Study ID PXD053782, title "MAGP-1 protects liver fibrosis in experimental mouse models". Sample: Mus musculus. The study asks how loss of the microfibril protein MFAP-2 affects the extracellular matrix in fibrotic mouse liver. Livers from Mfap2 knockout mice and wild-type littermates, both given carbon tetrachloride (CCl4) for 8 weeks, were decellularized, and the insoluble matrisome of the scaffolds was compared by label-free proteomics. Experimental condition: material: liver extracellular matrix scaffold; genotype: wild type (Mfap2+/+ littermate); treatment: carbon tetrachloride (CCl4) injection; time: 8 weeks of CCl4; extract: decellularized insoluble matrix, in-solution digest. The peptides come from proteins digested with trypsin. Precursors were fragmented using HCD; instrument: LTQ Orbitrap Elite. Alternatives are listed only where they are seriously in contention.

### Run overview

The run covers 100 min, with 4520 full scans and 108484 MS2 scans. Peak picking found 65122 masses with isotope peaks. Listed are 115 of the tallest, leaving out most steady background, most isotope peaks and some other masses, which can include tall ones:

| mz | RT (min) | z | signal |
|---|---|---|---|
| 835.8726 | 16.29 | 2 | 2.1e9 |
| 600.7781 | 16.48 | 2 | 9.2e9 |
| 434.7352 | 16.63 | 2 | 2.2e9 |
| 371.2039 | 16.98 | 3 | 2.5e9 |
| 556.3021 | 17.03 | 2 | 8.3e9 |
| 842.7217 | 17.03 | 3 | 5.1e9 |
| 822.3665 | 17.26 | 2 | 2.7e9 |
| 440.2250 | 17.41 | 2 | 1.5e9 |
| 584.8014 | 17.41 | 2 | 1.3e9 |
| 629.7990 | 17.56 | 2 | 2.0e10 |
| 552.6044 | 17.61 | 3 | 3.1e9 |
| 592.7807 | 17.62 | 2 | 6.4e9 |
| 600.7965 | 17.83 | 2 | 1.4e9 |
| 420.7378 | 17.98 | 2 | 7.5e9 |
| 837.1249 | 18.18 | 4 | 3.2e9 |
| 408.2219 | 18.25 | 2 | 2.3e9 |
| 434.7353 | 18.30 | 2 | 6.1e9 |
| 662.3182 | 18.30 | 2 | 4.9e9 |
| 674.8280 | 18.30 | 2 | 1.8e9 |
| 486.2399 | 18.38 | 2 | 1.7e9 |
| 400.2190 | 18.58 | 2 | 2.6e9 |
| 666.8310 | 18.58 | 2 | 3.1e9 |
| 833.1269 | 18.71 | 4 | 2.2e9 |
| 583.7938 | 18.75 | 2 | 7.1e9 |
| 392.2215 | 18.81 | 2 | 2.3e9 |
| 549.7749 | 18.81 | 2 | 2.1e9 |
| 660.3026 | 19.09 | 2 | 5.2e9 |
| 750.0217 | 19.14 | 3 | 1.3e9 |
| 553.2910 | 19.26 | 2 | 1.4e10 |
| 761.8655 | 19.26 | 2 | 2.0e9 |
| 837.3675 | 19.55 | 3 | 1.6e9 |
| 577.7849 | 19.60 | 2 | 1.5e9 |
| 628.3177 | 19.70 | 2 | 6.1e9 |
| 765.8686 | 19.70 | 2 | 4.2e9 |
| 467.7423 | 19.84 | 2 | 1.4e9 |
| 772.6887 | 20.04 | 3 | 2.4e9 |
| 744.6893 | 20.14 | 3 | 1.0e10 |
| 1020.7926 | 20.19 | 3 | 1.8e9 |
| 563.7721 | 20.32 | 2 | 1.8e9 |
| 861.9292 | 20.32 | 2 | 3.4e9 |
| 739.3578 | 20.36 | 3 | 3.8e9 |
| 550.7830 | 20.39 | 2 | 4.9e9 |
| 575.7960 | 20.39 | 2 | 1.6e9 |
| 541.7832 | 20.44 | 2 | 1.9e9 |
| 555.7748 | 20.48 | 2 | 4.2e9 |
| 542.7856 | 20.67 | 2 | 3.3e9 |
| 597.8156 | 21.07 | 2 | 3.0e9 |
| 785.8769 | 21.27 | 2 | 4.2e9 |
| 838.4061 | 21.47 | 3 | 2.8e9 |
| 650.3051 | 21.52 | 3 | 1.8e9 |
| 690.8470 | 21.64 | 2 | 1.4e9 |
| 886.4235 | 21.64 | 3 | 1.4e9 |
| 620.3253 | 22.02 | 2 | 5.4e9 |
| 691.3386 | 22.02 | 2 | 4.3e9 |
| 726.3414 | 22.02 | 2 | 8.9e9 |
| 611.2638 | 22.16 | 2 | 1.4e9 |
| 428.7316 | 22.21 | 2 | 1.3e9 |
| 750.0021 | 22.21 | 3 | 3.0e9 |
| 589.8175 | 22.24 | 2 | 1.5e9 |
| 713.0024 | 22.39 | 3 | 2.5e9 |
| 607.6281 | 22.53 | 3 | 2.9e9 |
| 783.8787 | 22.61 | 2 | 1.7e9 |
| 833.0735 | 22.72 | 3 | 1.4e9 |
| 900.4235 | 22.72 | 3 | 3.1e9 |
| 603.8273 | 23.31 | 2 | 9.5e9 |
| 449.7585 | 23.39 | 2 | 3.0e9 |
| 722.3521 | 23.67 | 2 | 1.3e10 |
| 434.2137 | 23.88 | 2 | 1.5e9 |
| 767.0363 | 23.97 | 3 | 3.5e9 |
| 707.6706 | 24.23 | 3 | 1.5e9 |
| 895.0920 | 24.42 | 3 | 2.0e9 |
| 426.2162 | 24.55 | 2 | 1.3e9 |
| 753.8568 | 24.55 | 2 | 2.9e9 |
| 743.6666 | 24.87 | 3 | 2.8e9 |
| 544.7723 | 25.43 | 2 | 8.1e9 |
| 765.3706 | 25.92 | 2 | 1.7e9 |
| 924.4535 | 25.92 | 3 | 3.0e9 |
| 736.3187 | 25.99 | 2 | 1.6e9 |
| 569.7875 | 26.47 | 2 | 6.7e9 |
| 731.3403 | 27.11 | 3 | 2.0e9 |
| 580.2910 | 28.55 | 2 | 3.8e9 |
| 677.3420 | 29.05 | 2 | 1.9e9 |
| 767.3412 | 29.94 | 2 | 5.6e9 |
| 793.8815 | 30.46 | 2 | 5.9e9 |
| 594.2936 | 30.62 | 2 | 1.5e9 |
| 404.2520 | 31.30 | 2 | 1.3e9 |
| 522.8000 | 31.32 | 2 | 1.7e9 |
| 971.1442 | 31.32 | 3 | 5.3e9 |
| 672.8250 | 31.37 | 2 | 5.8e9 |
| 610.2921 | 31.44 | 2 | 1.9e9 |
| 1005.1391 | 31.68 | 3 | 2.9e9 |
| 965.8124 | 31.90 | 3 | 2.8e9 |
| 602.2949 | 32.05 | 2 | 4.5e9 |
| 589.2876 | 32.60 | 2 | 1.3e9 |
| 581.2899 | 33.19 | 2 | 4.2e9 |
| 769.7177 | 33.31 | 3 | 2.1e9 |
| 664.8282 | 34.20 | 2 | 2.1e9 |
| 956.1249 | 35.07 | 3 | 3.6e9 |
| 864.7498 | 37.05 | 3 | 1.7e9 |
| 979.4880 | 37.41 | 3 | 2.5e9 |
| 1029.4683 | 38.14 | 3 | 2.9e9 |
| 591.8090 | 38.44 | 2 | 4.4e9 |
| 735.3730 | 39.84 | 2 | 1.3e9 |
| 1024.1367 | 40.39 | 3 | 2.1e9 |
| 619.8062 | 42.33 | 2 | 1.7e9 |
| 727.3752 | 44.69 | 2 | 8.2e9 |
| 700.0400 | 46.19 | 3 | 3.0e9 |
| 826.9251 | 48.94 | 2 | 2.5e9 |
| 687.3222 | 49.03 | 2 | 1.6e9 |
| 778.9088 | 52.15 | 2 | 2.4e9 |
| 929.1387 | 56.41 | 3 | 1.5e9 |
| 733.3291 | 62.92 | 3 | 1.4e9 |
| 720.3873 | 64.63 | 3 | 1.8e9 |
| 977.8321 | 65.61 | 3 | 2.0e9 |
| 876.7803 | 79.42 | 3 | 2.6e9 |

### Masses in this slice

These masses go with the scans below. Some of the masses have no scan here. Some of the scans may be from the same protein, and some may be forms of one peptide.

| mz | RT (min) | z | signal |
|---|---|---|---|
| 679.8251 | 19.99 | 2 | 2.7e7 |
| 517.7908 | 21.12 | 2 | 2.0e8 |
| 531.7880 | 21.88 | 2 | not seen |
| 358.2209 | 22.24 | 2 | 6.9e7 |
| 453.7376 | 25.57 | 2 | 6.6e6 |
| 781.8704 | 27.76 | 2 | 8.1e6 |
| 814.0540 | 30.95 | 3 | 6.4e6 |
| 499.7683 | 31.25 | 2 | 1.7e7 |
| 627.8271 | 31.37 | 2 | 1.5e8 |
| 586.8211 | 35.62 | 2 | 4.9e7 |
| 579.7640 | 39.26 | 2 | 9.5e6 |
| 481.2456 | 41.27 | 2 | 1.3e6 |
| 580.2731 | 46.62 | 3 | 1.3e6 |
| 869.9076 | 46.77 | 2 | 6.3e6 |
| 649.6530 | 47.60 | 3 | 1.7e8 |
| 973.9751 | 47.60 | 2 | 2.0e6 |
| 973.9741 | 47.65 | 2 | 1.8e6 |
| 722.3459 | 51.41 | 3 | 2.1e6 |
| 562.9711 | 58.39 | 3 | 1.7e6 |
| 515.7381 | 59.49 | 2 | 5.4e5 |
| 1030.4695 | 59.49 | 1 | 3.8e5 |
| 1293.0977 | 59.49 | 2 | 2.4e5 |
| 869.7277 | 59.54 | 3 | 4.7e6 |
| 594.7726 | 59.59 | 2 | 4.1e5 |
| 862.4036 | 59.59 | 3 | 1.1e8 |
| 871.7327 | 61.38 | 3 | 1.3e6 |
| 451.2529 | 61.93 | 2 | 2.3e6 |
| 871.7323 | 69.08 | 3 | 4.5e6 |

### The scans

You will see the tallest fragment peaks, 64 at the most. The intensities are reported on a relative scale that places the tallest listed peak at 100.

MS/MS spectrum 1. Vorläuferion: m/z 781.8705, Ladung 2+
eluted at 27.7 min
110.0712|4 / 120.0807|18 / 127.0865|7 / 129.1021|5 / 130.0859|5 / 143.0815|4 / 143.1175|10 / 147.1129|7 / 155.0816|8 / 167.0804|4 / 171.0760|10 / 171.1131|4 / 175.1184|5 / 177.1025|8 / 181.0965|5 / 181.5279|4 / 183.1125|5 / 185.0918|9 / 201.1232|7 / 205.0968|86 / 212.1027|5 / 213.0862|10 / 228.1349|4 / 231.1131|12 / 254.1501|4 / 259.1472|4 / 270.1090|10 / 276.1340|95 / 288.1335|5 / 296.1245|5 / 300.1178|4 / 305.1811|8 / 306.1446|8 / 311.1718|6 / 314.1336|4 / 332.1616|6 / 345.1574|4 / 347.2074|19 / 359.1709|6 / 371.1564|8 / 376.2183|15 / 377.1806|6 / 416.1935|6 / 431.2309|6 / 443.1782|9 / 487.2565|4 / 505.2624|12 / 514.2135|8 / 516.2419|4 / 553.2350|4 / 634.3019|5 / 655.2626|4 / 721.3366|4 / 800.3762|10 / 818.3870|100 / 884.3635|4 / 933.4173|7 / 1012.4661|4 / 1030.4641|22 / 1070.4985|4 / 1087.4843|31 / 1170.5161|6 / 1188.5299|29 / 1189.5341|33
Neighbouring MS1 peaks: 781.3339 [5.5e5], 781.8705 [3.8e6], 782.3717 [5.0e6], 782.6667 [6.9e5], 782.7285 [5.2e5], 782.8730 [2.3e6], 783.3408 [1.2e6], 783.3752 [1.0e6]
Fragment annotation:
120.0807  Imm-F
127.0865  internal-GP-CO
129.1021  y1-H2O
130.0859  y1-NH3
143.1175  internal-AV-CO
147.1129  y1
155.0816  internal-GP
167.0804  internal-PS-H2O
171.1131  internal-AV
177.1025  a2
183.1125  internal-VT-H2O
185.0918  internal-PS
201.1232  internal-VT
205.0968  b2
213.0862  internal-PD
228.1349  internal-GAV
270.1090  internal-GPD
276.1340  b3
296.1245  internal-PSE-H2O
300.1178  internal-DPS
305.1811  y3
314.1336  internal-PSE
371.1564  internal-TGPD
376.2183  y4
443.1782  internal-PSEE
487.2565  y5-H2O
505.2624  y5
514.2135  internal-PSEEA
634.3019  y6
721.3366  y7
800.3762  y8-H2O
818.3870  y8
933.4173  y9
1012.4661  y10-H2O
1030.4641  y10
1087.4843  y11
1170.5161  y12-H2O
1188.5299  y12
1189.5341  y12 M+1
Assignment: FGAVTGPDPSEEAGTK
Confidence in the match: high
Lower-ranked matches: none
Source protein: Protein-glutamine gamma-glutamyltransferase 2 (Tgm2, P21981)

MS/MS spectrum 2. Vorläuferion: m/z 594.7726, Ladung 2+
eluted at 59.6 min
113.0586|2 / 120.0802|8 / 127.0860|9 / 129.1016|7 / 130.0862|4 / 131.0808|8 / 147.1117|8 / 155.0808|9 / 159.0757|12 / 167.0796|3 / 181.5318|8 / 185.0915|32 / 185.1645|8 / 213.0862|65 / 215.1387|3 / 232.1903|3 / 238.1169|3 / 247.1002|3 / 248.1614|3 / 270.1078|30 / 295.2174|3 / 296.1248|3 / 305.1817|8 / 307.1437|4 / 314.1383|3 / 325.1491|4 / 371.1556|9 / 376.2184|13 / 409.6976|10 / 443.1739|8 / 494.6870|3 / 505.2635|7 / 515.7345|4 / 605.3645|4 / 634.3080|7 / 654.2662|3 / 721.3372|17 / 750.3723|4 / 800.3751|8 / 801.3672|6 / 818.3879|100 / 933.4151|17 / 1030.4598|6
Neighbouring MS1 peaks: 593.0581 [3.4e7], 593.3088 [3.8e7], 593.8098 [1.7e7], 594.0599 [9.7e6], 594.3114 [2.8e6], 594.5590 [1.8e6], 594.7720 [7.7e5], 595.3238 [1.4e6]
Against scan 1, the neutral mass is about 374.20 Da lighter. Shared peaks include scan 1's y3, y4, y5, y6, y7, y8, y9 and y10.
Fragment annotation:
127.0860  internal-GP-CO
129.1016  y1-H2O
130.0862  y1-NH3
131.0808  a2
147.1117  y1
155.0808  internal-GP
159.0757  b2
167.0796  internal-PS-H2O
185.0915  internal-PS
213.0862  internal-PD
238.1169  b3-H2O
248.1614  y2
270.1078  internal-GPD
305.1817  y3
371.1556  b4
376.2184  y4
409.6976  y8 2+
443.1739  internal-PSEE
505.2635  y5
515.7345  y10 2+
634.3080  y6
721.3372  y7
800.3751  y8-H2O
801.3672  y8-NH3
818.3879  y8
933.4151  y9
1030.4598  y10
Assignment: TGPDPSEEAGTK
Confidence in the match: high
Lower-ranked matches: none
Source protein: Protein-glutamine gamma-glutamyltransferase 2 (Tgm2, P21981)

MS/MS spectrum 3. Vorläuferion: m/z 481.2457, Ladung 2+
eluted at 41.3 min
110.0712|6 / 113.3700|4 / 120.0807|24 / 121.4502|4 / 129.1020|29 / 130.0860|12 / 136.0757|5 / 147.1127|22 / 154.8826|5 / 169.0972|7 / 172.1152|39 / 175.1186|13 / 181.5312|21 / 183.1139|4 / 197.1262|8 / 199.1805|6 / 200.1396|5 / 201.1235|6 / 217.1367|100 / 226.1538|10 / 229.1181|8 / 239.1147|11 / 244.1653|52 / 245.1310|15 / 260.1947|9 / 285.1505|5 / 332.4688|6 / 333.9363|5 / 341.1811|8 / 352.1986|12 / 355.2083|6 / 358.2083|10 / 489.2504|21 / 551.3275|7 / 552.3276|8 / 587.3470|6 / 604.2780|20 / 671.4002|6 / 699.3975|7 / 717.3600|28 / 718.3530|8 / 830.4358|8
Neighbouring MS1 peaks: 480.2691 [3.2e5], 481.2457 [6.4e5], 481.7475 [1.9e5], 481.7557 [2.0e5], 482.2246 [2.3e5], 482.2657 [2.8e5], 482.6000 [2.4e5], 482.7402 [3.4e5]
Fragment annotation:
129.1020  y1-H2O
130.0860  y1-NH3
147.1127  y1
201.1235  internal-LD-CO
217.1367  a2
226.1538  y2-H2O
229.1181  internal-LD
244.1653  y2
245.1310  b2
341.1811  y3-NH3
358.2083  y3
489.2504  y4
604.2780  b5
717.3600  y6
830.4358  y7
Assignment: MLLDMNPK
Confidence in the match: high
Lower-ranked matches: none
Source protein: Protein-glutamine gamma-glutamyltransferase 2 (Tgm2, P21981)

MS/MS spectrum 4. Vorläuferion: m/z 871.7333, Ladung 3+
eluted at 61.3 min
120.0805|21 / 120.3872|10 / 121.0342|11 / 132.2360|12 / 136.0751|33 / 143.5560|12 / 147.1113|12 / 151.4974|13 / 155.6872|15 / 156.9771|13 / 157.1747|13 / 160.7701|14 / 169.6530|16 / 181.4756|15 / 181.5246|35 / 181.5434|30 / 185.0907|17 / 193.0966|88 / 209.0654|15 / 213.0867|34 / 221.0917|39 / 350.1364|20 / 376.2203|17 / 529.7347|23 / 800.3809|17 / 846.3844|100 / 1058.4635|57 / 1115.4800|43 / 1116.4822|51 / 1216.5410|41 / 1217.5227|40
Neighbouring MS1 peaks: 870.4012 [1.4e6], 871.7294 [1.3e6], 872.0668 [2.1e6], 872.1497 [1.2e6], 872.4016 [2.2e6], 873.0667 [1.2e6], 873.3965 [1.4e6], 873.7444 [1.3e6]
Fragment annotation:
120.0805  Imm-F
136.0751  Imm-Y
147.1113  y1
185.0907  internal-PD-CO
193.0966  a2
213.0867  internal-PD
221.0917  b2
350.1364  b3
376.2203  y4
529.7347  y10 2+
846.3844  y8
1058.4635  y10
1115.4800  y11
1116.4822  y11 M+1
1216.5410  y12
Assignment: GYEASVDSLTFGAVTGPDPS(+27.99)EEAGTK
Confidence in the match: very low
Lower-ranked matches: none
Source protein: Protein-glutamine gamma-glutamyltransferase 2 (Tgm2, P21981), if the peptide is right

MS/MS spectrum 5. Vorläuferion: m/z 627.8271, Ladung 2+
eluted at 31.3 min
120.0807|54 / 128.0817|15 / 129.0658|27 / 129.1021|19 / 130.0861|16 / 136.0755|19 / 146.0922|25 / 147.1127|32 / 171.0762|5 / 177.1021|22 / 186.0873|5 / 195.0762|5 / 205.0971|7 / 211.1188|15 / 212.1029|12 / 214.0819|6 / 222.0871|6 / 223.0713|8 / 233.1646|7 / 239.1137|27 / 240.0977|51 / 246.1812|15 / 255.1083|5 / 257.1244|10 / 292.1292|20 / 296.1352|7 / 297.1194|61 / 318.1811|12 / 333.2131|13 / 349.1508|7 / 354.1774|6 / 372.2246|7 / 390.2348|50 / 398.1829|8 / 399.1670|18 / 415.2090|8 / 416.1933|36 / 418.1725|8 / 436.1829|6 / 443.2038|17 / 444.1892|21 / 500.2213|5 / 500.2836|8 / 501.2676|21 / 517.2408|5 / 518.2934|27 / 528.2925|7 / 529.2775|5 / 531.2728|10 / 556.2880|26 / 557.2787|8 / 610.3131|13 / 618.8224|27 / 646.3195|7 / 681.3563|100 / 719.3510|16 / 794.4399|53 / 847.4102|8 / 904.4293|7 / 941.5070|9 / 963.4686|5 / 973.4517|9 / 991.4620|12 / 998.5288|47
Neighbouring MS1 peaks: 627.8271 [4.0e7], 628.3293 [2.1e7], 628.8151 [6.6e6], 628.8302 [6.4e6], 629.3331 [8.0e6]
Fragment annotation:
120.0807  Imm-F
129.1021  y1-H2O
130.0861  y1-NH3
136.0755  Imm-Y
147.1127  y1
177.1021  internal-GF-CO
186.0873  internal-QG
205.0971  internal-GF
239.1137  b2-H2O
240.0977  b2-NH3
246.1812  y2
257.1244  b2
292.1292  internal-YQ
296.1352  b3-H2O
297.1194  b3-NH3
318.1811  internal-GFI
333.2131  y3
349.1508  internal-YQG
372.2246  y4-H2O
390.2348  y4
436.1829  internal-YQGS
443.2038  b4-H2O
444.1892  b4-NH3
500.2836  y5-H2O
501.2676  y5-NH3
518.2934  y5
556.2880  b5-H2O
618.8224  prec-H2O 2+
681.3563  y6
719.3510  b6-H2O
794.4399  y7
847.4102  b7-H2O
904.4293  b8-H2O
941.5070  y8
991.4620  b9-H2O
998.5288  y9
Assignment: QQGFIYQGSVK
Confidence in the match: high
Lower-ranked matches: none
Source protein: Protein-glutamine gamma-glutamyltransferase 2 (Tgm2, P21981)

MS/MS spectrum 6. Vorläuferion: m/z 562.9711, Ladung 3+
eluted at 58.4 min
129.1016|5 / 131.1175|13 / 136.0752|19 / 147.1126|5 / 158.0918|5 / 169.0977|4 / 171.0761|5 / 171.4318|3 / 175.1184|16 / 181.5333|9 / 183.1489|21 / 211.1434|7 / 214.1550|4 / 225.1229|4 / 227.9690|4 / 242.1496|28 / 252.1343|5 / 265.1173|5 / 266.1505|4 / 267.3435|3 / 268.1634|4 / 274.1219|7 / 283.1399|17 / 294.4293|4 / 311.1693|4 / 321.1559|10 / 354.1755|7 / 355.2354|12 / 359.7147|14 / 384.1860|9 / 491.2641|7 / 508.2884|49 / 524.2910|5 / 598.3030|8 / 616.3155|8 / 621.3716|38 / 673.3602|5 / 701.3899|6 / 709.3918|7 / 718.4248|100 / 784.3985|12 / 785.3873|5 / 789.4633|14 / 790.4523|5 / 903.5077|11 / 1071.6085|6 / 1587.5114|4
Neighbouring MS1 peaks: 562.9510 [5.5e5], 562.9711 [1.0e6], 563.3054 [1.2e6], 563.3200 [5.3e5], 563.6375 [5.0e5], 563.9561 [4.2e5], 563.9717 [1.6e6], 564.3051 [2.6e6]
Fragment annotation:
136.0752  Imm-Y
158.0918  y1-NH3
169.0977  internal-PA
175.1184  y1
183.1489  internal-PI-CO
211.1434  internal-PI
214.1550  a2
225.1229  b2-NH3
242.1496  b2
268.1634  internal-PIG
274.1219  internal-LC(+57.02)
283.1399  internal-PAN
321.1559  y2-NH3
354.1755  internal-PANA
355.2354  b3
359.7147  y6 2+
384.1860  internal-TPAN
491.2641  y4-NH3
508.2884  y4
598.3030  b5-H2O
616.3155  b5
621.3716  y5
701.3899  y6-NH3
718.4248  y6
784.3985  b7
789.4633  y7
903.5077  y8
1071.6085  y10
Assignment: LQLC(+57.02)TPANAPIGLYR
Confidence in the match: high
Lower-ranked matches: none
Source protein: Protein-glutamine gamma-glutamyltransferase 2 (Tgm2, P21981)

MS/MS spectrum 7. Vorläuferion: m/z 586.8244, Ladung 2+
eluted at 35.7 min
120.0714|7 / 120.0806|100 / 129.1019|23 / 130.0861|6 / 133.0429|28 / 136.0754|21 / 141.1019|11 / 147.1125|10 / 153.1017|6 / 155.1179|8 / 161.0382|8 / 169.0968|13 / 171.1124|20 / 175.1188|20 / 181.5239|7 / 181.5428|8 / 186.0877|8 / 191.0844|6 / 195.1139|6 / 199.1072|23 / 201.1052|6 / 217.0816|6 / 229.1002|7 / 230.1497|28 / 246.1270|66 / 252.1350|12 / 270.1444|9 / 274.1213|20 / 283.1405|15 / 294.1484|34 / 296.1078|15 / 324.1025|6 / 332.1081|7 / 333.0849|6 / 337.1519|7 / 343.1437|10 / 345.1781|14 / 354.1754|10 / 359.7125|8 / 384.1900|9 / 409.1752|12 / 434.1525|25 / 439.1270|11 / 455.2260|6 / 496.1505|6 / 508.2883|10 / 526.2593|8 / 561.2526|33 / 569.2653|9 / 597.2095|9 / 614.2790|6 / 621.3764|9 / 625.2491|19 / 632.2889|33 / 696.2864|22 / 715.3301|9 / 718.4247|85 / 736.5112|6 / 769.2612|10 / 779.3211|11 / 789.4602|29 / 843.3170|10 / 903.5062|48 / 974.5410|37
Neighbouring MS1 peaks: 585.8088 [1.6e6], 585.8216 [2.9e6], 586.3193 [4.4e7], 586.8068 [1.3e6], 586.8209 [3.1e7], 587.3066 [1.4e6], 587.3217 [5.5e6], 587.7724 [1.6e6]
Relative to scan 6, this peptide measures about 514.26 Da lighter. The peaks in common include scan 6's y1, y4, y5, y6, y6 2+, y7 and y8. Shifted by that mass: that scan's b7 to 270.1444 (b3 here).
Fragment annotation:
136.0754  Imm-Y
171.1124  a2
175.1188  y1
199.1072  b2
252.1350  b3-H2O
270.1444  b3
283.1405  internal-PAN
354.1754  internal-PANA
359.7125  y6 2+
384.1900  b4
455.2260  b5
508.2883  y4
621.3764  y5
718.4247  y6
789.4602  y7
903.5062  y8
974.5410  y9
Assignment: TPANAPIGLYR
Confidence in the match: high
Lower-ranked matches: none
Source protein: Protein-glutamine gamma-glutamyltransferase 2 (Tgm2, P21981)

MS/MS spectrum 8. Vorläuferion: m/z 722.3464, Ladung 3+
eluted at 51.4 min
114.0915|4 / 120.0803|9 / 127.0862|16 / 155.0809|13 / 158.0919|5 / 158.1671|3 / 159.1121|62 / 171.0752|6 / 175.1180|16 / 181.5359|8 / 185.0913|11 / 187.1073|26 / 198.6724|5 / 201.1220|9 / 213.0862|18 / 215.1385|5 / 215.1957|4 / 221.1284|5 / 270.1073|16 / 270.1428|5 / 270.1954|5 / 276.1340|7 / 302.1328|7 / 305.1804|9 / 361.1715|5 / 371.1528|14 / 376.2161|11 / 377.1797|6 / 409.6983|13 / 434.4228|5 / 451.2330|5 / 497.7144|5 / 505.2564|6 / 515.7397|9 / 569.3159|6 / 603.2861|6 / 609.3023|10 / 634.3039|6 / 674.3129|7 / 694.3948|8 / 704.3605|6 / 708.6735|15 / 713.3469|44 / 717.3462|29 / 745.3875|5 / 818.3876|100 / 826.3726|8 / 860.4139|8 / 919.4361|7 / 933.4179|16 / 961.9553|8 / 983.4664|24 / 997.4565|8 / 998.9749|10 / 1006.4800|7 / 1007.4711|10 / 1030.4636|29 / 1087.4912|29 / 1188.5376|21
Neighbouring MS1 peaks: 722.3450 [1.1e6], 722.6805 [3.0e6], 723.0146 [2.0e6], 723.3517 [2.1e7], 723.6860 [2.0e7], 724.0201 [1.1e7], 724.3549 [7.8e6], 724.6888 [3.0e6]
Compared with scan 1, the neutral mass is about 602.29 Da heavier. Recurring here: that scan's y4, y5, y6, y8, y9, y10, y11 and y12.
Fragment annotation:
120.0803  Imm-F
127.0862  internal-GP-CO
155.0809  internal-GP
159.1121  a2
185.0913  internal-PS
187.1073  b2
201.1220  internal-SL
213.0862  internal-PD
215.1385  internal-LT
270.1073  internal-GPD
276.1340  internal-FGA
302.1328  b3
305.1804  y3
361.1715  y7 2+
371.1528  b4-H2O
376.2161  y4
377.1797  internal-TFGA
409.6983  y8 2+
505.2564  y5
515.7397  y10 2+
634.3039  y6
818.3876  y8
860.4139  b9-H2O
933.4179  y9
1030.4636  y10
1087.4912  y11
1188.5376  y12
Assignment: SVDSLTFGAVTGPDPSEEAGTK
Confidence in the match: high
Lower-ranked matches: none
Source protein: Protein-glutamine gamma-glutamyltransferase 2 (Tgm2, P21981)

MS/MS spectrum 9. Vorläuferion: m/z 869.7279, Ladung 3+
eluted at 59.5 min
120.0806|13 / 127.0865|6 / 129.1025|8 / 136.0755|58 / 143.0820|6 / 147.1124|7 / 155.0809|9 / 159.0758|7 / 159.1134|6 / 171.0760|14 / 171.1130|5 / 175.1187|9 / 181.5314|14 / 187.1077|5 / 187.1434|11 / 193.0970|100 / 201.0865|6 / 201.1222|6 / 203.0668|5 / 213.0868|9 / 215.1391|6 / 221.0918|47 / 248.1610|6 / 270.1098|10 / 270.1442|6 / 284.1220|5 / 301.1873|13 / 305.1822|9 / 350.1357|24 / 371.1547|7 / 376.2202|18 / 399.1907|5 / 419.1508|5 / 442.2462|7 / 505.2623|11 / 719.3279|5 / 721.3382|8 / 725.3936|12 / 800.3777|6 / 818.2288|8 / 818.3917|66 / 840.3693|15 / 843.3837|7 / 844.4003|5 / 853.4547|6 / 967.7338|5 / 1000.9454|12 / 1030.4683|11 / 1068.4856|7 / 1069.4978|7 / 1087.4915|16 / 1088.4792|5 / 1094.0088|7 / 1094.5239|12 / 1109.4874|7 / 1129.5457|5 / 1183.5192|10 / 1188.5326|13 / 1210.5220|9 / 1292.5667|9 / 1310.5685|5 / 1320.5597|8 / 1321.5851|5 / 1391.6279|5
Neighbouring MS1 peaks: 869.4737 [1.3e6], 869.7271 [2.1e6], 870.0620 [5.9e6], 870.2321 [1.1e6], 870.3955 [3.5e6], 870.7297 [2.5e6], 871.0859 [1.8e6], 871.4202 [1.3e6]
Fragment annotation: none
Assignment: no confident match

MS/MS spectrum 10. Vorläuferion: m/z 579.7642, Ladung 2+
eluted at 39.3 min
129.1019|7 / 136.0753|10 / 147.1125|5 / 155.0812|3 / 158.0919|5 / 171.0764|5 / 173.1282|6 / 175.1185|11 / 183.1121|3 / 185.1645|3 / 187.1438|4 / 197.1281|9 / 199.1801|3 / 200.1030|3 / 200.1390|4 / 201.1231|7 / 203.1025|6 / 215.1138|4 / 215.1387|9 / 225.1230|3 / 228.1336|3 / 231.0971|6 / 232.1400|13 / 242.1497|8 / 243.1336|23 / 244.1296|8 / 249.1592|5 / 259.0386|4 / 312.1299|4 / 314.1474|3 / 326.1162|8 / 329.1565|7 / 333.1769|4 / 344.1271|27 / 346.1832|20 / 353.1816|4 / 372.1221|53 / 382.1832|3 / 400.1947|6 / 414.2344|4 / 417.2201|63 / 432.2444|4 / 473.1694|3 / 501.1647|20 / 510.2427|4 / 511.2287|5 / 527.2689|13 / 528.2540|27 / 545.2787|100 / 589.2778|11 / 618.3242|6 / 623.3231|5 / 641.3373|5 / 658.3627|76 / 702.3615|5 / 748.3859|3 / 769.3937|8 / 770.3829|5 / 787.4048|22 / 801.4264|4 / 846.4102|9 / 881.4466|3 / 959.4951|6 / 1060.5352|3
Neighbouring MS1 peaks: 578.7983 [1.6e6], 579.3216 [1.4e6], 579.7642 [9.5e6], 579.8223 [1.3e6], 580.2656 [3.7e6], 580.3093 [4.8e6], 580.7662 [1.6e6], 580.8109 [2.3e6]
Fragment annotation:
158.0919  y1-NH3
175.1185  y1
200.1030  internal-QA
215.1138  y2-NH3
215.1387  internal-LE-CO
225.1230  internal-LE-H2O
232.1400  y2
242.1497  internal-IQ
243.1336  internal-LE
259.0386  b2
314.1474  internal-QAN
329.1565  y3-NH3
344.1271  a3
346.1832  y3
372.1221  b3
400.1947  y4-NH3
417.2201  y4
473.1694  a4
501.1647  b4
528.2540  y5-NH3
545.2787  y5
641.3373  y6-NH3
658.3627  y6
769.3937  y7-H2O
770.3829  y7-NH3
787.4048  y7
Assignment: C(+39.99)DLEIQANGR
Confidence in the match: medium
Lower-ranked matches: none
Source protein: Protein-glutamine gamma-glutamyltransferase 2 (Tgm2, P21981), if the peptide is right

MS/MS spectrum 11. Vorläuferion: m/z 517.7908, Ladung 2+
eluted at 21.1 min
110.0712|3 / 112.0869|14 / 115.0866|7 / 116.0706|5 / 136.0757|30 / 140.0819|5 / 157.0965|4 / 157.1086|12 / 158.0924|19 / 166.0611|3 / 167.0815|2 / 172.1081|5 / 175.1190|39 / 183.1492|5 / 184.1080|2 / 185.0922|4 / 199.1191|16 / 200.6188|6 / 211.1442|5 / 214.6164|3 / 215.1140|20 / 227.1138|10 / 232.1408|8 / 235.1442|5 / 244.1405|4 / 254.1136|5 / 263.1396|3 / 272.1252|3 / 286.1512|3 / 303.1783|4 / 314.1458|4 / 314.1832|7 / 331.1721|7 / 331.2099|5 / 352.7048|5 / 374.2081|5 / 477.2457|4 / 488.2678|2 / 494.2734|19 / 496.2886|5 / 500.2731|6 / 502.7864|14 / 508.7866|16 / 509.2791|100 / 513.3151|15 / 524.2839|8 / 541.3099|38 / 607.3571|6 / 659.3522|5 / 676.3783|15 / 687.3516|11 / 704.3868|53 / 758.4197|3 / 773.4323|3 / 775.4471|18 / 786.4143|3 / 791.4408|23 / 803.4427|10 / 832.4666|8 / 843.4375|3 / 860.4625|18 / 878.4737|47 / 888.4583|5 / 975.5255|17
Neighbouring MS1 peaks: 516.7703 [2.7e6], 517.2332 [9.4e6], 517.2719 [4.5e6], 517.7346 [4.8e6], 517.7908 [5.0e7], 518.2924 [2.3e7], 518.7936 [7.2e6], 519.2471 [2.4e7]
Fragment annotation:
112.0869  Imm-R-NH3
136.0757  Imm-Y
157.0965  internal-VG
157.1086  y1-H2O
158.0924  y1-NH3
167.0815  internal-SP-H2O
175.1190  y1
183.1492  internal-PI-CO
185.0922  internal-SP
211.1442  internal-PI
214.6164  b4 2+
215.1140  y2-NH3
227.1138  b2-NH3
232.1408  y2
235.1442  internal-YV-CO
244.1405  b2
254.1136  internal-SSP-H2O
263.1396  internal-YV
272.1252  internal-SSP
303.1783  a3
314.1458  b3-NH3
314.1832  y3-NH3
331.1721  b3
331.2099  y3
352.7048  y6 2+
374.2081  internal-PIY
477.2457  y4-NH3
494.2734  y4
508.7866  prec-H2O 2+
509.2791  prec-NH3 2+
513.3151  a5
524.2839  b5-NH3
541.3099  b5
607.3571  y5
687.3516  b6-NH3
773.4323  y7-H2O
775.4471  a7
786.4143  b7-NH3
791.4408  y7
803.4427  b7
832.4666  a8
843.4375  b8-NH3
860.4625  b8
878.4737  y8
Assignment: RSSPIYVGR
Confidence in the match: high
Lower-ranked matches: none
Source protein: Protein-glutamine gamma-glutamyltransferase 2 (Tgm2, P21981)

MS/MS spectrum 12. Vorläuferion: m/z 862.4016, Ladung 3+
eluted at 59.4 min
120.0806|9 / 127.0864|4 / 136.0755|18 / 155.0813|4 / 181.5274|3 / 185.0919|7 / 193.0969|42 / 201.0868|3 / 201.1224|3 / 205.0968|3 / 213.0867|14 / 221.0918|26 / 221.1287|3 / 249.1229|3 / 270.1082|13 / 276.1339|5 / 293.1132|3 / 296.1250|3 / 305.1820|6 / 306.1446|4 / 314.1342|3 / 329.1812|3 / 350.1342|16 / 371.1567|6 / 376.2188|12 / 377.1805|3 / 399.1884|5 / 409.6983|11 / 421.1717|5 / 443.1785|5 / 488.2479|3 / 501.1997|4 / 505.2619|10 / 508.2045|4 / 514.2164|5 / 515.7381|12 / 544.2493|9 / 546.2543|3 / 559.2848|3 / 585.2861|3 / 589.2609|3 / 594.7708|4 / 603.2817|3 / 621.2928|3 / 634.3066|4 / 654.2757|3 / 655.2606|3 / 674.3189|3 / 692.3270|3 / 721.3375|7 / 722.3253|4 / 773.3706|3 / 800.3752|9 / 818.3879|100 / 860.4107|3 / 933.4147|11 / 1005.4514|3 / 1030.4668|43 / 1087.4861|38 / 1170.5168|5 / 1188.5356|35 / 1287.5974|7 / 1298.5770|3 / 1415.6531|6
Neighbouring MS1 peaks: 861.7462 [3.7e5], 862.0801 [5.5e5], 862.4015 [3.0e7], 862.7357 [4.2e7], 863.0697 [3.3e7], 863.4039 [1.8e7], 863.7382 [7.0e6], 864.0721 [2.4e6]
Compared with scan 8, this peptide measures about 420.17 Da heavier. Recurring here: scan 8's y6, y8, y8 2+, y9, y10, y10 2+, y11 and y12.
Fragment annotation:
120.0806  Imm-F
127.0864  internal-GP-CO
136.0755  Imm-Y
155.0813  internal-GP
185.0919  internal-PS
193.0969  a2
201.0868  internal-EA
201.1224  internal-SL
205.0968  internal-FG
213.0867  internal-PD
221.0918  b2
221.1287  internal-TF-CO
249.1229  internal-TF
270.1082  internal-GPD
276.1339  internal-FGA
293.1132  internal-YE
296.1250  internal-PSE-H2O
305.1820  y3
306.1446  internal-TFG
314.1342  internal-PSE
329.1812  internal-GAVT
350.1342  b3
371.1567  internal-TGPD
376.2188  y4
377.1805  internal-TFGA
409.6983  y8 2+
421.1717  b4
443.1785  internal-PSEE
505.2619  y5
508.2045  b5
514.2164  internal-PSEEA
515.7381  y10 2+
544.2493  y11 2+
589.2609  b6-H2O
594.7708  y12 2+
634.3066  y6
655.2606  internal-PDPSEE
721.3375  y7
800.3752  y8-H2O
818.3879  y8
933.4147  y9
1005.4514  b10-H2O
1030.4668  y10
1087.4861  y11
1170.5168  b11
1188.5356  y12
1287.5974  y13
1298.5770  b13
1415.6531  y15
Assignment: GYEASVDSLTFGAVTGPDPSEEAGTK
Confidence in the match: high
Lower-ranked matches: none
Source protein: Protein-glutamine gamma-glutamyltransferase 2 (Tgm2, P21981)

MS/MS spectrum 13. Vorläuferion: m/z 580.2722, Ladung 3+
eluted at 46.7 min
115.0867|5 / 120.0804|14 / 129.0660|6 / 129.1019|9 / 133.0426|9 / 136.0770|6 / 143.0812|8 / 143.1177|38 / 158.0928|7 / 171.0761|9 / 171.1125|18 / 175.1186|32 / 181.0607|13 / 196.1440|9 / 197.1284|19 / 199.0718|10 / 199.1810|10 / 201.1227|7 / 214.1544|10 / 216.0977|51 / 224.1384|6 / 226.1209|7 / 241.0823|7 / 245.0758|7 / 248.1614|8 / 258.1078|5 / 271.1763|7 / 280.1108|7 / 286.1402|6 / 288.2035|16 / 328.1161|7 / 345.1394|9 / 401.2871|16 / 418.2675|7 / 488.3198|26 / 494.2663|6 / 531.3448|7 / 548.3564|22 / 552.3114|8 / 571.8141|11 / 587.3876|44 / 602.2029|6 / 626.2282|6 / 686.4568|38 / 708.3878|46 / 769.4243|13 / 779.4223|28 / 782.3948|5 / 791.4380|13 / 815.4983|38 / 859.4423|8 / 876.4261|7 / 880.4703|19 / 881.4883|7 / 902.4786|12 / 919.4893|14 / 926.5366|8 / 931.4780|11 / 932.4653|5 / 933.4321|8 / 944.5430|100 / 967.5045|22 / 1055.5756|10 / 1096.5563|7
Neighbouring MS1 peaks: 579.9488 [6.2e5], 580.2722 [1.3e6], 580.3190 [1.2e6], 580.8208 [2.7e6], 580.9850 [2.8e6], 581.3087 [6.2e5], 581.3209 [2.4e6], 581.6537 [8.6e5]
Fragment annotation:
120.0804  Imm-F
133.0426  Imm-C(cam)
143.1177  a2
158.0928  y1-NH3
171.1125  b2
175.1186  y1
271.1763  y2-NH3
286.1402  b3
288.2035  y2
401.2871  y3
548.3564  y4
708.3878  y5
779.4223  y6
880.4703  y7
967.5045  y8
1096.5563  y9
Assignment: AVDENNESTAC(+57.02)FLIR
Confidence in the match: high
Lower-ranked matches: none
Source protein: Rabankyrin-5 (Ankfy1, Q810B6)
Probably co-isolated: SQEEVVSLLR (2+), giving b2 216.0977, b3 345.1394, y4 488.3198, y5 587.3876, y6 686.4568, y7 815.4983, y8 944.5430

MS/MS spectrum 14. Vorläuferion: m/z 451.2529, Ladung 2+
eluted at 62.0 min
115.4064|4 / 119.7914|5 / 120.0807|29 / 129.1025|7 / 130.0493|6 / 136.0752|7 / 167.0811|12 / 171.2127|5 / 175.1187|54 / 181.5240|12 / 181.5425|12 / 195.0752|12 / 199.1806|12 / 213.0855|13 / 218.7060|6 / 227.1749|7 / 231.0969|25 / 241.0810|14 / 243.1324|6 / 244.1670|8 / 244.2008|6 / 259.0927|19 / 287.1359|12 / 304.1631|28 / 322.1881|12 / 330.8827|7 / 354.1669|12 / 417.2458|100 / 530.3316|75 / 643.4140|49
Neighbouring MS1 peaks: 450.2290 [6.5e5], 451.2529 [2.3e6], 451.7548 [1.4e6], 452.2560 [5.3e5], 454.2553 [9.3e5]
Fragment annotation:
175.1187  y1
199.1806  internal-LL-CO
227.1749  internal-LL
231.0969  a2
241.0810  b2-H2O
243.1324  internal-EL
259.0927  b2
287.1359  y2-NH3
304.1631  y2
354.1669  b3-H2O
417.2458  y3
530.3316  y4
643.4140  y5
Assignment: EELLLER
Confidence in the match: fairly high
Lower-ranked matches: none
Source protein: Protein-glutamine gamma-glutamyltransferase 2 (Tgm2, P21981) (or a close relative)

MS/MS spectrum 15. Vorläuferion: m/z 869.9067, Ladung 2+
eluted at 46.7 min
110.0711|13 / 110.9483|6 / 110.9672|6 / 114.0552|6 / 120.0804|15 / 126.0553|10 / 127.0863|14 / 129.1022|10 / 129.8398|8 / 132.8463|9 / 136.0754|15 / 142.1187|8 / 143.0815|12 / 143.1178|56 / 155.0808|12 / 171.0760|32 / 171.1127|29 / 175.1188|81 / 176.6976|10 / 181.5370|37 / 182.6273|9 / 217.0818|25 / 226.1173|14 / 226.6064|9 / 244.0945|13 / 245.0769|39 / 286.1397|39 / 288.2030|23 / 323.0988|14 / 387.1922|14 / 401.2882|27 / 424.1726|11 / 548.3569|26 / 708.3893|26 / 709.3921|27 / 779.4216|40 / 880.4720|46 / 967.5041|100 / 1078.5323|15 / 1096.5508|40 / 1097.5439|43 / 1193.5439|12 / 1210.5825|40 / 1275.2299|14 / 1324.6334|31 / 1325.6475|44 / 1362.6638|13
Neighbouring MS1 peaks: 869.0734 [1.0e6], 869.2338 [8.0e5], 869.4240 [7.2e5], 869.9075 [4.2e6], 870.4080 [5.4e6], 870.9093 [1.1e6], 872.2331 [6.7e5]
The same neutral mass as scan 13, at another charge and at about the same time. Shared peaks include that scan's y2, y3, y4, y5, y6, y7, y8 and y9.
Fragment annotation:
120.0804  Imm-F
143.1178  a2
171.1127  b2
175.1188  y1
217.0818  internal-ES
244.0945  internal-EN
245.0769  internal-DE
286.1397  b3
288.2030  y2
401.2882  y3
548.3569  y4
708.3893  y5
779.4216  y6
880.4720  y7
967.5041  y8
1078.5323  y9-H2O
1096.5508  y9
1210.5825  y10
1324.6334  y11
1325.6475  y11 M+1
Assignment: AVDENNESTAC(+57.02)FLIR
Confidence in the match: high
Lower-ranked matches: none
Source protein: Rabankyrin-5 (Ankfy1, Q810B6)

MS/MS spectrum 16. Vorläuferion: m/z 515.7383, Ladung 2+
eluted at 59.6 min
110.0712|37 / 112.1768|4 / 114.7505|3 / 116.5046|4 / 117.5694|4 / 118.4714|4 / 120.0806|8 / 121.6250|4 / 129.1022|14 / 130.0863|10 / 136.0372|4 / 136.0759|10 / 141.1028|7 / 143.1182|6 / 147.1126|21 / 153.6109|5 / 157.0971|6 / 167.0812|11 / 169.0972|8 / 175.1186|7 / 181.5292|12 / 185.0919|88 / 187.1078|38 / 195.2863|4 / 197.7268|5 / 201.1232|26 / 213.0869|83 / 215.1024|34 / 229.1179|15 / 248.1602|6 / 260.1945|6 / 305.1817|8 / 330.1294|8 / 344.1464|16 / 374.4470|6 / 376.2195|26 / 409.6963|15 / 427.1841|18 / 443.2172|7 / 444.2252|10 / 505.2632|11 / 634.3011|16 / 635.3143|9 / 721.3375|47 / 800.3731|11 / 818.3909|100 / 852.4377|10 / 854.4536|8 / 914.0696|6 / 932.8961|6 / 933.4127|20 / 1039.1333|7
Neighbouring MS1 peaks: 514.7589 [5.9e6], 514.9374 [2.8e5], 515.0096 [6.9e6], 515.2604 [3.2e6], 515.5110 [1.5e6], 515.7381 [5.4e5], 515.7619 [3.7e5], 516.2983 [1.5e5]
Compared with scan 2, the neutral mass is about 158.07 Da lighter. Recurring here: scan 2's y3, y4, y5, y6, y7, y8, y8 2+ and y9. Moved by the same mass: scan 2's b4 to 213.0869 (b2 here).
Fragment annotation:
129.1022  y1-H2O
130.0863  y1-NH3
147.1126  y1
185.0919  a2
213.0869  b2
248.1602  y2
305.1817  y3
330.1294  internal-EEA
376.2195  y4
409.6963  y8 2+
505.2632  y5
634.3011  y6
721.3375  y7
800.3731  y8-H2O
818.3909  y8
933.4127  y9
Assignment: PDPSEEAGTK
Confidence in the match: high
Lower-ranked matches: none
Source protein: Protein-glutamine gamma-glutamyltransferase 2 (Tgm2, P21981)

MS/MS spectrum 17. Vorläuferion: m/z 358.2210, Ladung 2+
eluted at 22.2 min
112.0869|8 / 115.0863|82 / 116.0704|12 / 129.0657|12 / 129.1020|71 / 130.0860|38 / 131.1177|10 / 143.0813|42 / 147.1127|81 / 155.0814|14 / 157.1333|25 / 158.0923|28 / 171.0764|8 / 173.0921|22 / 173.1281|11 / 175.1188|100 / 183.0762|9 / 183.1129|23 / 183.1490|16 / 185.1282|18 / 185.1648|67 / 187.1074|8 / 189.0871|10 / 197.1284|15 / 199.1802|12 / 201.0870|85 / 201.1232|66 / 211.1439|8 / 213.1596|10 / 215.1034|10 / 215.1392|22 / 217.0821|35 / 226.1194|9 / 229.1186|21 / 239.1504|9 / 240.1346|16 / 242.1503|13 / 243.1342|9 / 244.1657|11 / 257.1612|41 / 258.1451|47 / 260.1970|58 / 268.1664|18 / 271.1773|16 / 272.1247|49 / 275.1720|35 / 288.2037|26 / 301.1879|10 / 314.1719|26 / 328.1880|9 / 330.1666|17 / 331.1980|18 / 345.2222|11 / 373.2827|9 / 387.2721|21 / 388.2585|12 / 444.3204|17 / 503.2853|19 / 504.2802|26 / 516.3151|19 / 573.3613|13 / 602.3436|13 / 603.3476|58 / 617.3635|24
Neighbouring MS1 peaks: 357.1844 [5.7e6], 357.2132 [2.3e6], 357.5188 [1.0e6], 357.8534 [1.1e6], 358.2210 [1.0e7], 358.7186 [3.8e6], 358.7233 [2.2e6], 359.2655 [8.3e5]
Fragment annotation:
115.0863  a2
129.1020  y1-H2O
130.0860  y1-NH3
143.0813  b2
147.1127  y1
260.1970  y2
272.1247  b3
314.1719  internal-EAI
373.2827  y3
444.3204  y4
573.3613  y5
Assignment: AAEAILK
Confidence in the match: medium
Lower-ranked matches: AAEALLK, very low; AAELALK, very low
Source protein: Rabankyrin-5 (Ankfy1, Q810B6) (or a close relative)

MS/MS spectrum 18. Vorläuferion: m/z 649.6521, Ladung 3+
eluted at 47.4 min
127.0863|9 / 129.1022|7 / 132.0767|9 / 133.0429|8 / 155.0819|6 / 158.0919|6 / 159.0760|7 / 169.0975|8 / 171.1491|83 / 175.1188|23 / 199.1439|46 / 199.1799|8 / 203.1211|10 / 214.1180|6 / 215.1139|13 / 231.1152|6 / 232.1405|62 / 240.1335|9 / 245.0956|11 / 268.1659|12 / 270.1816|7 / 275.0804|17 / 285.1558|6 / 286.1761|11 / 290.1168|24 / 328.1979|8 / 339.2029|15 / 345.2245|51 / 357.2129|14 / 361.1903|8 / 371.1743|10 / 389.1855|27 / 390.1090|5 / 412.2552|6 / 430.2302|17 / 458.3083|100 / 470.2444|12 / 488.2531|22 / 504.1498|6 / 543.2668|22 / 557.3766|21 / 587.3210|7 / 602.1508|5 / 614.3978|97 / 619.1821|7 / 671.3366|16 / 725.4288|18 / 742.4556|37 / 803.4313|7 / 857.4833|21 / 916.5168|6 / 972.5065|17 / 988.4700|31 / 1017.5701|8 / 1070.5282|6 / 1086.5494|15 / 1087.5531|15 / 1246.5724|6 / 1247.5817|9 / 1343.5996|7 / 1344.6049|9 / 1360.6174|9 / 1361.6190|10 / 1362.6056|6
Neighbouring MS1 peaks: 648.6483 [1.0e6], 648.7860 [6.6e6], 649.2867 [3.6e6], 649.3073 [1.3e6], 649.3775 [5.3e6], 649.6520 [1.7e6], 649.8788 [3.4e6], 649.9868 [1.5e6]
Fragment annotation:
133.0429  Imm-C(cam)
158.0919  y1-NH3
159.0760  internal-SA
171.1491  a2
175.1188  y1
199.1439  b2
203.1211  internal-MV-CO
214.1180  internal-VN
215.1139  y2-NH3
231.1152  internal-MV
232.1405  y2
268.1659  b3-H2O
270.1816  internal-GVL
275.0804  internal-NC(+57.02)
285.1558  internal-QGV
286.1761  b3
290.1168  internal-SAM
328.1979  y3-NH3
339.2029  b4-H2O
345.2245  y3
357.2129  b4
389.1855  internal-VSAM
390.1090  internal-C(+57.02)ND
458.3083  y4
470.2444  b5-H2O
488.2531  b5
504.1498  internal-NC(+57.02)ND
557.3766  y5
587.3210  b6
614.3978  y6
725.4288  y7-NH3
742.4556  y7
857.4833  y8
972.5065  y9
1086.5494  y10
1087.5531  y10 M+1
1246.5724  y11
1343.5996  y12-NH3
1344.6049  y12-NH3 M+1
1360.6174  y12
1361.6190  y12 M+1
Assignment: VVSAMVNC(+57.02)NDDQGVLLGR
Confidence in the match: high
Lower-ranked matches: none
Source protein: Protein-glutamine gamma-glutamyltransferase 2 (Tgm2, P21981)

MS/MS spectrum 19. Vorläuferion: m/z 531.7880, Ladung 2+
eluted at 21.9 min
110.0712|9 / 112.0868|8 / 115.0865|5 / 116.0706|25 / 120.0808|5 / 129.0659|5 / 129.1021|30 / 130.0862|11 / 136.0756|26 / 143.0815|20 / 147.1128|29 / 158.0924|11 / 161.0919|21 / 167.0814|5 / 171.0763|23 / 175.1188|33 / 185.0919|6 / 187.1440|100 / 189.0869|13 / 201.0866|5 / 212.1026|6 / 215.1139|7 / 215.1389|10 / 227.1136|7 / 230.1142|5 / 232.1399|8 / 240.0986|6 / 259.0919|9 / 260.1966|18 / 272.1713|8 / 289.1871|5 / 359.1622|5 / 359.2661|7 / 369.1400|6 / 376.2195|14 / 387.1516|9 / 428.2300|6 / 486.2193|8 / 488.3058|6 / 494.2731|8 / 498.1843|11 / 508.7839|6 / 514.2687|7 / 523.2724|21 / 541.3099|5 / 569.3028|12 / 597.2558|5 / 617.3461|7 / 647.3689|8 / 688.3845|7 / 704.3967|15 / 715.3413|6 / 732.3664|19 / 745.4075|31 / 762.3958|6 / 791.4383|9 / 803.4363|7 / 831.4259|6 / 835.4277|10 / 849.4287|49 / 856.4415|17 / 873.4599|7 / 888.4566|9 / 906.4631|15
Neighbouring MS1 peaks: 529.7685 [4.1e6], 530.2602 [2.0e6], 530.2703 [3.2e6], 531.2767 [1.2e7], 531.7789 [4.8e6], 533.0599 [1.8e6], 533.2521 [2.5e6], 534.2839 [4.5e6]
Relative to scan 11, the neutral mass is about 27.99 Da heavier. Recurring here: scan 11's y1, y2, y4 and y7. Shifted by that mass: scan 11's b3 to 359.1622, b5 to 569.3028, b7 to 831.4259, b8 to 888.4566, y8 to 906.4631.
Fragment annotation:
112.0868  Imm-R-NH3
136.0756  Imm-Y
158.0924  y1-NH3
175.1188  y1
215.1139  y2-NH3
232.1399  y2
359.1622  b3
376.2195  internal-IYV
494.2731  y4
523.2724  prec-NH3 2+
541.3099  a5
569.3028  b5
715.3413  b6-NH3
732.3664  b6
791.4383  y7
803.4363  a7
831.4259  b7
888.4566  b8
906.4631  y8
Assignment: RS(+27.99)SPIYVGR
Confidence in the match: low
Lower-ranked matches: RSS(+27.99)PIYVGR, very low
Too few site-determining ions to place the modification firmly.
Source protein: Protein-glutamine gamma-glutamyltransferase 2 (Tgm2, P21981)

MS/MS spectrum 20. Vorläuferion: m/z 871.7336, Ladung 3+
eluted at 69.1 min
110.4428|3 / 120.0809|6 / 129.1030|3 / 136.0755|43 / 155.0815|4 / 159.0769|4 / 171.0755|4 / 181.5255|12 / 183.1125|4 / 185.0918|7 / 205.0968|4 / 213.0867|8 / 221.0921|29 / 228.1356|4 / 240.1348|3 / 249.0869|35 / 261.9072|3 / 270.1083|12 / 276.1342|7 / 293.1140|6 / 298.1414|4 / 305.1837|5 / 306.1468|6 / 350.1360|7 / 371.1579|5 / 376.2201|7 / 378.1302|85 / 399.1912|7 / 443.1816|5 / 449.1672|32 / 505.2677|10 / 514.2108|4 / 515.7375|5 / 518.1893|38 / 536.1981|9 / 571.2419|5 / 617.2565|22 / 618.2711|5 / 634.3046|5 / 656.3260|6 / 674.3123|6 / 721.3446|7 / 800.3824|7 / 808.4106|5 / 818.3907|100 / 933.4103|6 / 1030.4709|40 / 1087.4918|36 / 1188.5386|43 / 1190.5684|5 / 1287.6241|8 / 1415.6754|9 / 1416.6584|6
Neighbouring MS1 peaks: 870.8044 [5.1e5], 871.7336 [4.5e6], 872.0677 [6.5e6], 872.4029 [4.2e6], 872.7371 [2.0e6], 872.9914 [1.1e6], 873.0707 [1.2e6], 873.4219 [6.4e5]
Compared with scan 12, the neutral mass is about 28.00 Da heavier. Recurring here: that scan's y7, y8, y9, y10, y10 2+, y11, y12 and y15. Moved by the same mass: scan 12's b2 to 249.0869, b3 to 378.1302, b4 to 449.1672, b5 to 536.1981.
Fragment annotation:
120.0809  Imm-F
129.1030  y1-H2O
136.0755  Imm-Y
155.0815  internal-GP
159.0769  internal-AS
185.0918  internal-PS
205.0968  internal-FG
213.0867  internal-PD
221.0921  a2
228.1356  internal-GAV
249.0869  b2
270.1083  internal-GPD
276.1342  internal-FGA
293.1140  internal-YE
305.1837  y3
306.1468  internal-TFG
350.1360  a3
371.1579  internal-TGPD
376.2201  y4
378.1302  b3
449.1672  b4
505.2677  y5
515.7375  y10 2+
518.1893  b5-H2O
536.1981  b5
617.2565  b6-H2O
634.3046  y6
721.3446  y7
800.3824  y8-H2O
818.3907  y8
933.4103  y9
1030.4709  y10
1087.4918  y11
1188.5386  y12
1415.6754  y15
Assignment: (+27.99)-GYEASVDSLTFGAVTGPDPSEEAGTK
Confidence in the match: fairly high
Lower-ranked matches: none
Source protein: Protein-glutamine gamma-glutamyltransferase 2 (Tgm2, P21981)

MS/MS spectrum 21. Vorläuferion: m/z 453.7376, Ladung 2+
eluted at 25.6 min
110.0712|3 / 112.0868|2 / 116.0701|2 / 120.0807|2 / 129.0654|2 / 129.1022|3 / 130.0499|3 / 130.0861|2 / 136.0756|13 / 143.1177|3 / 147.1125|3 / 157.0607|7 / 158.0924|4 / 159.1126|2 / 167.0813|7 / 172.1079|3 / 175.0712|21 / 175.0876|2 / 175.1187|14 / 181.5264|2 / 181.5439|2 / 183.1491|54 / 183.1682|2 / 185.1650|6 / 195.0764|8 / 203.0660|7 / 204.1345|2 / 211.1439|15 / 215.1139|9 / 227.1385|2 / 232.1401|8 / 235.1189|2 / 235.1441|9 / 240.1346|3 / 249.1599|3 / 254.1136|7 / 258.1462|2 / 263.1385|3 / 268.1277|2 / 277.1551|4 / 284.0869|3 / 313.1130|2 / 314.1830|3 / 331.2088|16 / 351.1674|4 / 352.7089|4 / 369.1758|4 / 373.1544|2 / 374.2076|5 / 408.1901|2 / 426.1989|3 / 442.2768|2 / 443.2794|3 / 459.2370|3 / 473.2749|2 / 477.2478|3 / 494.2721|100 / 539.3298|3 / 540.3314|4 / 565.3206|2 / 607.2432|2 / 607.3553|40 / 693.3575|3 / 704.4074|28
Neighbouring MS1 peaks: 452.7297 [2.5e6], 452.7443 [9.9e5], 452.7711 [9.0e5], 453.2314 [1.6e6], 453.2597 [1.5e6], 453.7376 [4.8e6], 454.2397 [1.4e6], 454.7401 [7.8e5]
Against scan 11, this peptide measures about 128.11 Da lighter. Recurring here: that scan's y1, y2, y3, y4, y5 and y6 2+. Moved by the same mass: scan 11's b3 to 203.0660 (b2 here).
Fragment annotation:
112.0868  Imm-R-NH3
136.0756  Imm-Y
158.0924  y1-NH3
175.0712  a2
175.1187  y1
183.1491  internal-PI-CO
203.0660  b2
211.1439  internal-PI
215.1139  y2-NH3
232.1401  y2
235.1441  internal-YV-CO
249.1599  internal-IY-CO
263.1385  internal-YV
277.1551  internal-IY
314.1830  y3-NH3
331.2088  y3
352.7089  y6 2+
374.2076  internal-PIY
473.2749  internal-PIYV
477.2478  y4-NH3
494.2721  y4
607.3553  y5
704.4074  y6
Assignment: (+27.99)-SSPIYVGR
Confidence in the match: low
Lower-ranked matches: SS(+27.99)PIYVGR, very low; S(+27.99)SPIYVGR, very low
Too few site-determining ions to place the modification firmly.
Source protein: Protein-glutamine gamma-glutamyltransferase 2 (Tgm2, P21981)

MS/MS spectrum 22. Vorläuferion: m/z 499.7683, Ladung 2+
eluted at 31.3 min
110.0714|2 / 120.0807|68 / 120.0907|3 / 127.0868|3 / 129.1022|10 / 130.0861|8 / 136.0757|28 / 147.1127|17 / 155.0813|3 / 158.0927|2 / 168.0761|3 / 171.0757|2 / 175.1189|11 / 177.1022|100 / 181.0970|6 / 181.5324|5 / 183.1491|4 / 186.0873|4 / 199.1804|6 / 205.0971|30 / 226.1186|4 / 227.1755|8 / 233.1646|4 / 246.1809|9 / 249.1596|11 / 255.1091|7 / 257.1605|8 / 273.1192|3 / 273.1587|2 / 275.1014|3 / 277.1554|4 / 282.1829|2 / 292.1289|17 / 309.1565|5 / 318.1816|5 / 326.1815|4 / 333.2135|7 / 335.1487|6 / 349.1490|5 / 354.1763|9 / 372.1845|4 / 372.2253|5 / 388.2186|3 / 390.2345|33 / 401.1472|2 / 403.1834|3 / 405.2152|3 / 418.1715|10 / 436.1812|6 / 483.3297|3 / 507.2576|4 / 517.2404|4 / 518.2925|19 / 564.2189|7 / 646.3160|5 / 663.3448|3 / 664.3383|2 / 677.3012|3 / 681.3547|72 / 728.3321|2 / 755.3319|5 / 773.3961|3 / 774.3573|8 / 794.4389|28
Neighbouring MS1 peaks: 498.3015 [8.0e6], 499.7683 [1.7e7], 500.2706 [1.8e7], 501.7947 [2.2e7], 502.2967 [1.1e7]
Compared with scan 5, this peptide measures about 256.12 Da lighter. The peaks in common include scan 5's y1, y2, y3, y4, y5, y6 and y7.
Fragment annotation:
120.0807  Imm-F
129.1022  y1-H2O
130.0861  y1-NH3
136.0757  Imm-Y
147.1127  y1
158.0927  internal-QG-CO
177.1022  a2
186.0873  internal-QG
205.0971  b2
246.1809  y2
249.1596  internal-IY-CO
255.1091  internal-QGS-H2O
273.1192  internal-QGS
277.1554  internal-IY
292.1289  internal-YQ
318.1816  b3
333.2135  y3
349.1490  internal-YQG
372.1845  internal-QGSV
372.2253  y4-H2O
390.2345  y4
405.2152  internal-IYQ
436.1812  internal-YQGS
518.2925  y5
663.3448  y6-H2O
681.3547  y6
794.4389  y7
Assignment: GFIYQGSVK
Confidence in the match: high
Lower-ranked matches: none
Source protein: Protein-glutamine gamma-glutamyltransferase 2 (Tgm2, P21981)

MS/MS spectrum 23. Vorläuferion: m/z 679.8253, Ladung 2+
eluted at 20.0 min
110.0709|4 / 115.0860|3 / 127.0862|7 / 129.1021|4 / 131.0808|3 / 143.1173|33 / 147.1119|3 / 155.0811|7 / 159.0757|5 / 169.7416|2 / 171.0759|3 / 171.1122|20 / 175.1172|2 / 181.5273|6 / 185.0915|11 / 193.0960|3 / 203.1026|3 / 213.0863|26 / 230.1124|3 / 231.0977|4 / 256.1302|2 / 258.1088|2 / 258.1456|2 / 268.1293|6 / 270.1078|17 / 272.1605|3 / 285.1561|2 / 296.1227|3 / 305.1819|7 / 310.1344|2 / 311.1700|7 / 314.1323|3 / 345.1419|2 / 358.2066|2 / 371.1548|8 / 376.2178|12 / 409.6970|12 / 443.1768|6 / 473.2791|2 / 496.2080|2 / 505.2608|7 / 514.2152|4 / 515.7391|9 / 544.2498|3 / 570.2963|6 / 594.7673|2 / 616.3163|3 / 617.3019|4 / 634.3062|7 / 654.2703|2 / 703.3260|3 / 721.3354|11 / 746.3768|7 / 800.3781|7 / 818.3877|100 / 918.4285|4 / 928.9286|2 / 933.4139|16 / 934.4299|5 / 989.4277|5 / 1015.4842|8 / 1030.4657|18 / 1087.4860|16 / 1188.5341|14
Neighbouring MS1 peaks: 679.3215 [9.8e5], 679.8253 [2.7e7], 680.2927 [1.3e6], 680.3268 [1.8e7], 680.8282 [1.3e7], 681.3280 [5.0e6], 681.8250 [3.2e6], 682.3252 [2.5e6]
Compared with scan 2, this peptide measures about 170.11 Da heavier. The peaks in common include scan 2's y5, y6, y7, y8, y8 2+, y9, y10 and y10 2+.
Fragment annotation:
127.0862  internal-GP-CO
129.1021  y1-H2O
131.0808  internal-TG-CO
143.1173  a2
147.1119  y1
155.0811  internal-GP
159.0757  internal-TG
171.1122  b2
185.0915  internal-PS
213.0863  internal-PD
230.1124  internal-AGT
256.1302  internal-TGP
258.1088  internal-EAG
258.1456  internal-VTG
270.1078  internal-GPD
272.1605  b3
296.1227  internal-PSE-H2O
305.1819  y3
311.1700  b4-H2O
314.1323  internal-PSE
358.2066  y4-H2O
371.1548  internal-TGPD
376.2178  y4
409.6970  y8 2+
443.1768  internal-PSEE
505.2608  y5
514.2152  internal-PSEEA
515.7391  y10 2+
544.2498  y11 2+
594.7673  y12 2+
634.3062  y6
703.3260  y7-H2O
721.3354  y7
800.3781  y8-H2O
818.3877  y8
933.4139  y9
1030.4657  y10
1087.4860  y11
1188.5341  y12
Assignment: AVTGPDPSEEAGTK
Confidence in the match: high
Lower-ranked matches: none
Source protein: Protein-glutamine gamma-glutamyltransferase 2 (Tgm2, P21981)

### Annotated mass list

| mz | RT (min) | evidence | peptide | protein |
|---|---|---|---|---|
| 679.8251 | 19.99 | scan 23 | AVTGPDPSEEAGTK | Tgm2 |
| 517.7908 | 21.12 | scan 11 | RSSPIYVGR | Tgm2 |
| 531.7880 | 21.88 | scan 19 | RS(+27.99)SPIYVGR (site uncertain) | Tgm2 |
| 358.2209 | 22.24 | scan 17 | AAEAILK (I or L uncertain) | Ankfy1 (or a close relative) |
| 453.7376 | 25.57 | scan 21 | (+27.99)-SSPIYVGR (site uncertain) | Tgm2 |
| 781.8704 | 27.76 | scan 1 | FGAVTGPDPSEEAGTK | Tgm2 |
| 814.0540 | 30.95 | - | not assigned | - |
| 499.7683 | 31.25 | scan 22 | GFIYQGSVK | Tgm2 |
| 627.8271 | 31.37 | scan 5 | QQGFIYQGSVK | Tgm2 |
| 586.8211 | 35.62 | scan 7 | TPANAPIGLYR | Tgm2 |
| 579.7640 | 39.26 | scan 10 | C(+39.99)DLEIQANGR (uncertain) | Tgm2, if the peptide is right |
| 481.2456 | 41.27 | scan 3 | MLLDMNPK | Tgm2 |
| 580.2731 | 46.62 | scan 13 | AVDENNESTAC(+57.02)FLIR | Ankfy1 |
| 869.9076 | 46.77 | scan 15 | AVDENNESTAC(+57.02)FLIR | Ankfy1 |
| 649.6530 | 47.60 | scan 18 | VVSAMVNC(+57.02)NDDQGVLLGR | Tgm2 |
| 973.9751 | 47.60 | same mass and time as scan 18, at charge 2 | VVSAMVNC(+57.02)NDDQGVLLGR | Tgm2 |
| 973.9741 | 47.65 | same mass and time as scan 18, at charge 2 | VVSAMVNC(+57.02)NDDQGVLLGR | Tgm2 |
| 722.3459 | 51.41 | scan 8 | SVDSLTFGAVTGPDPSEEAGTK | Tgm2 |
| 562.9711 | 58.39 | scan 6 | LQLC(+57.02)TPANAPIGLYR | Tgm2 |
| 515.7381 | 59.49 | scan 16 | PDPSEEAGTK | Tgm2 |
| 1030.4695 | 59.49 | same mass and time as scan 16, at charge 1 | PDPSEEAGTK | Tgm2 |
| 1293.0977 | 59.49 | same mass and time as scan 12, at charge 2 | GYEASVDSLTFGAVTGPDPSEEAGTK | Tgm2 |
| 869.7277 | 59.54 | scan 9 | not assigned | - |
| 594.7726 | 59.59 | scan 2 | TGPDPSEEAGTK | Tgm2 |
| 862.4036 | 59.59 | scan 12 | GYEASVDSLTFGAVTGPDPSEEAGTK | Tgm2 |
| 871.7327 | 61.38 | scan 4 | GYEASVDSLTFGAVTGPDPS(+27.99)EEAGTK (only a guess) | Tgm2, if the peptide is right |
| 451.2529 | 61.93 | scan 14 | EELLLER | Tgm2 (or a close relative) |
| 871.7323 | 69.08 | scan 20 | (+27.99)-GYEASVDSLTFGAVTGPDPSEEAGTK | Tgm2 |

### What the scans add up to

- Scans 1, 2, 3, 5, 6, 7, 8, 11, 12, 14, 16, 18, 19, 20, 21, 22 and 23: 15 peptides of Protein-glutamine gamma-glutamyltransferase 2 (Tgm2, P21981). These scans cover residues 3-9, 49-74, 102-116, 163-173, 195-202 and 214-240 of its 686 residues. 1 of the peptides could also come from a close relative. Scans 4 and 10 may belong here too.
- Scans 13, 15 and 17: 2 peptides of Rabankyrin-5 (Ankfy1, Q810B6). These scans cover residues 732-746 and 852-858 of its 1169 residues. 1 of the peptides could also come from a close relative.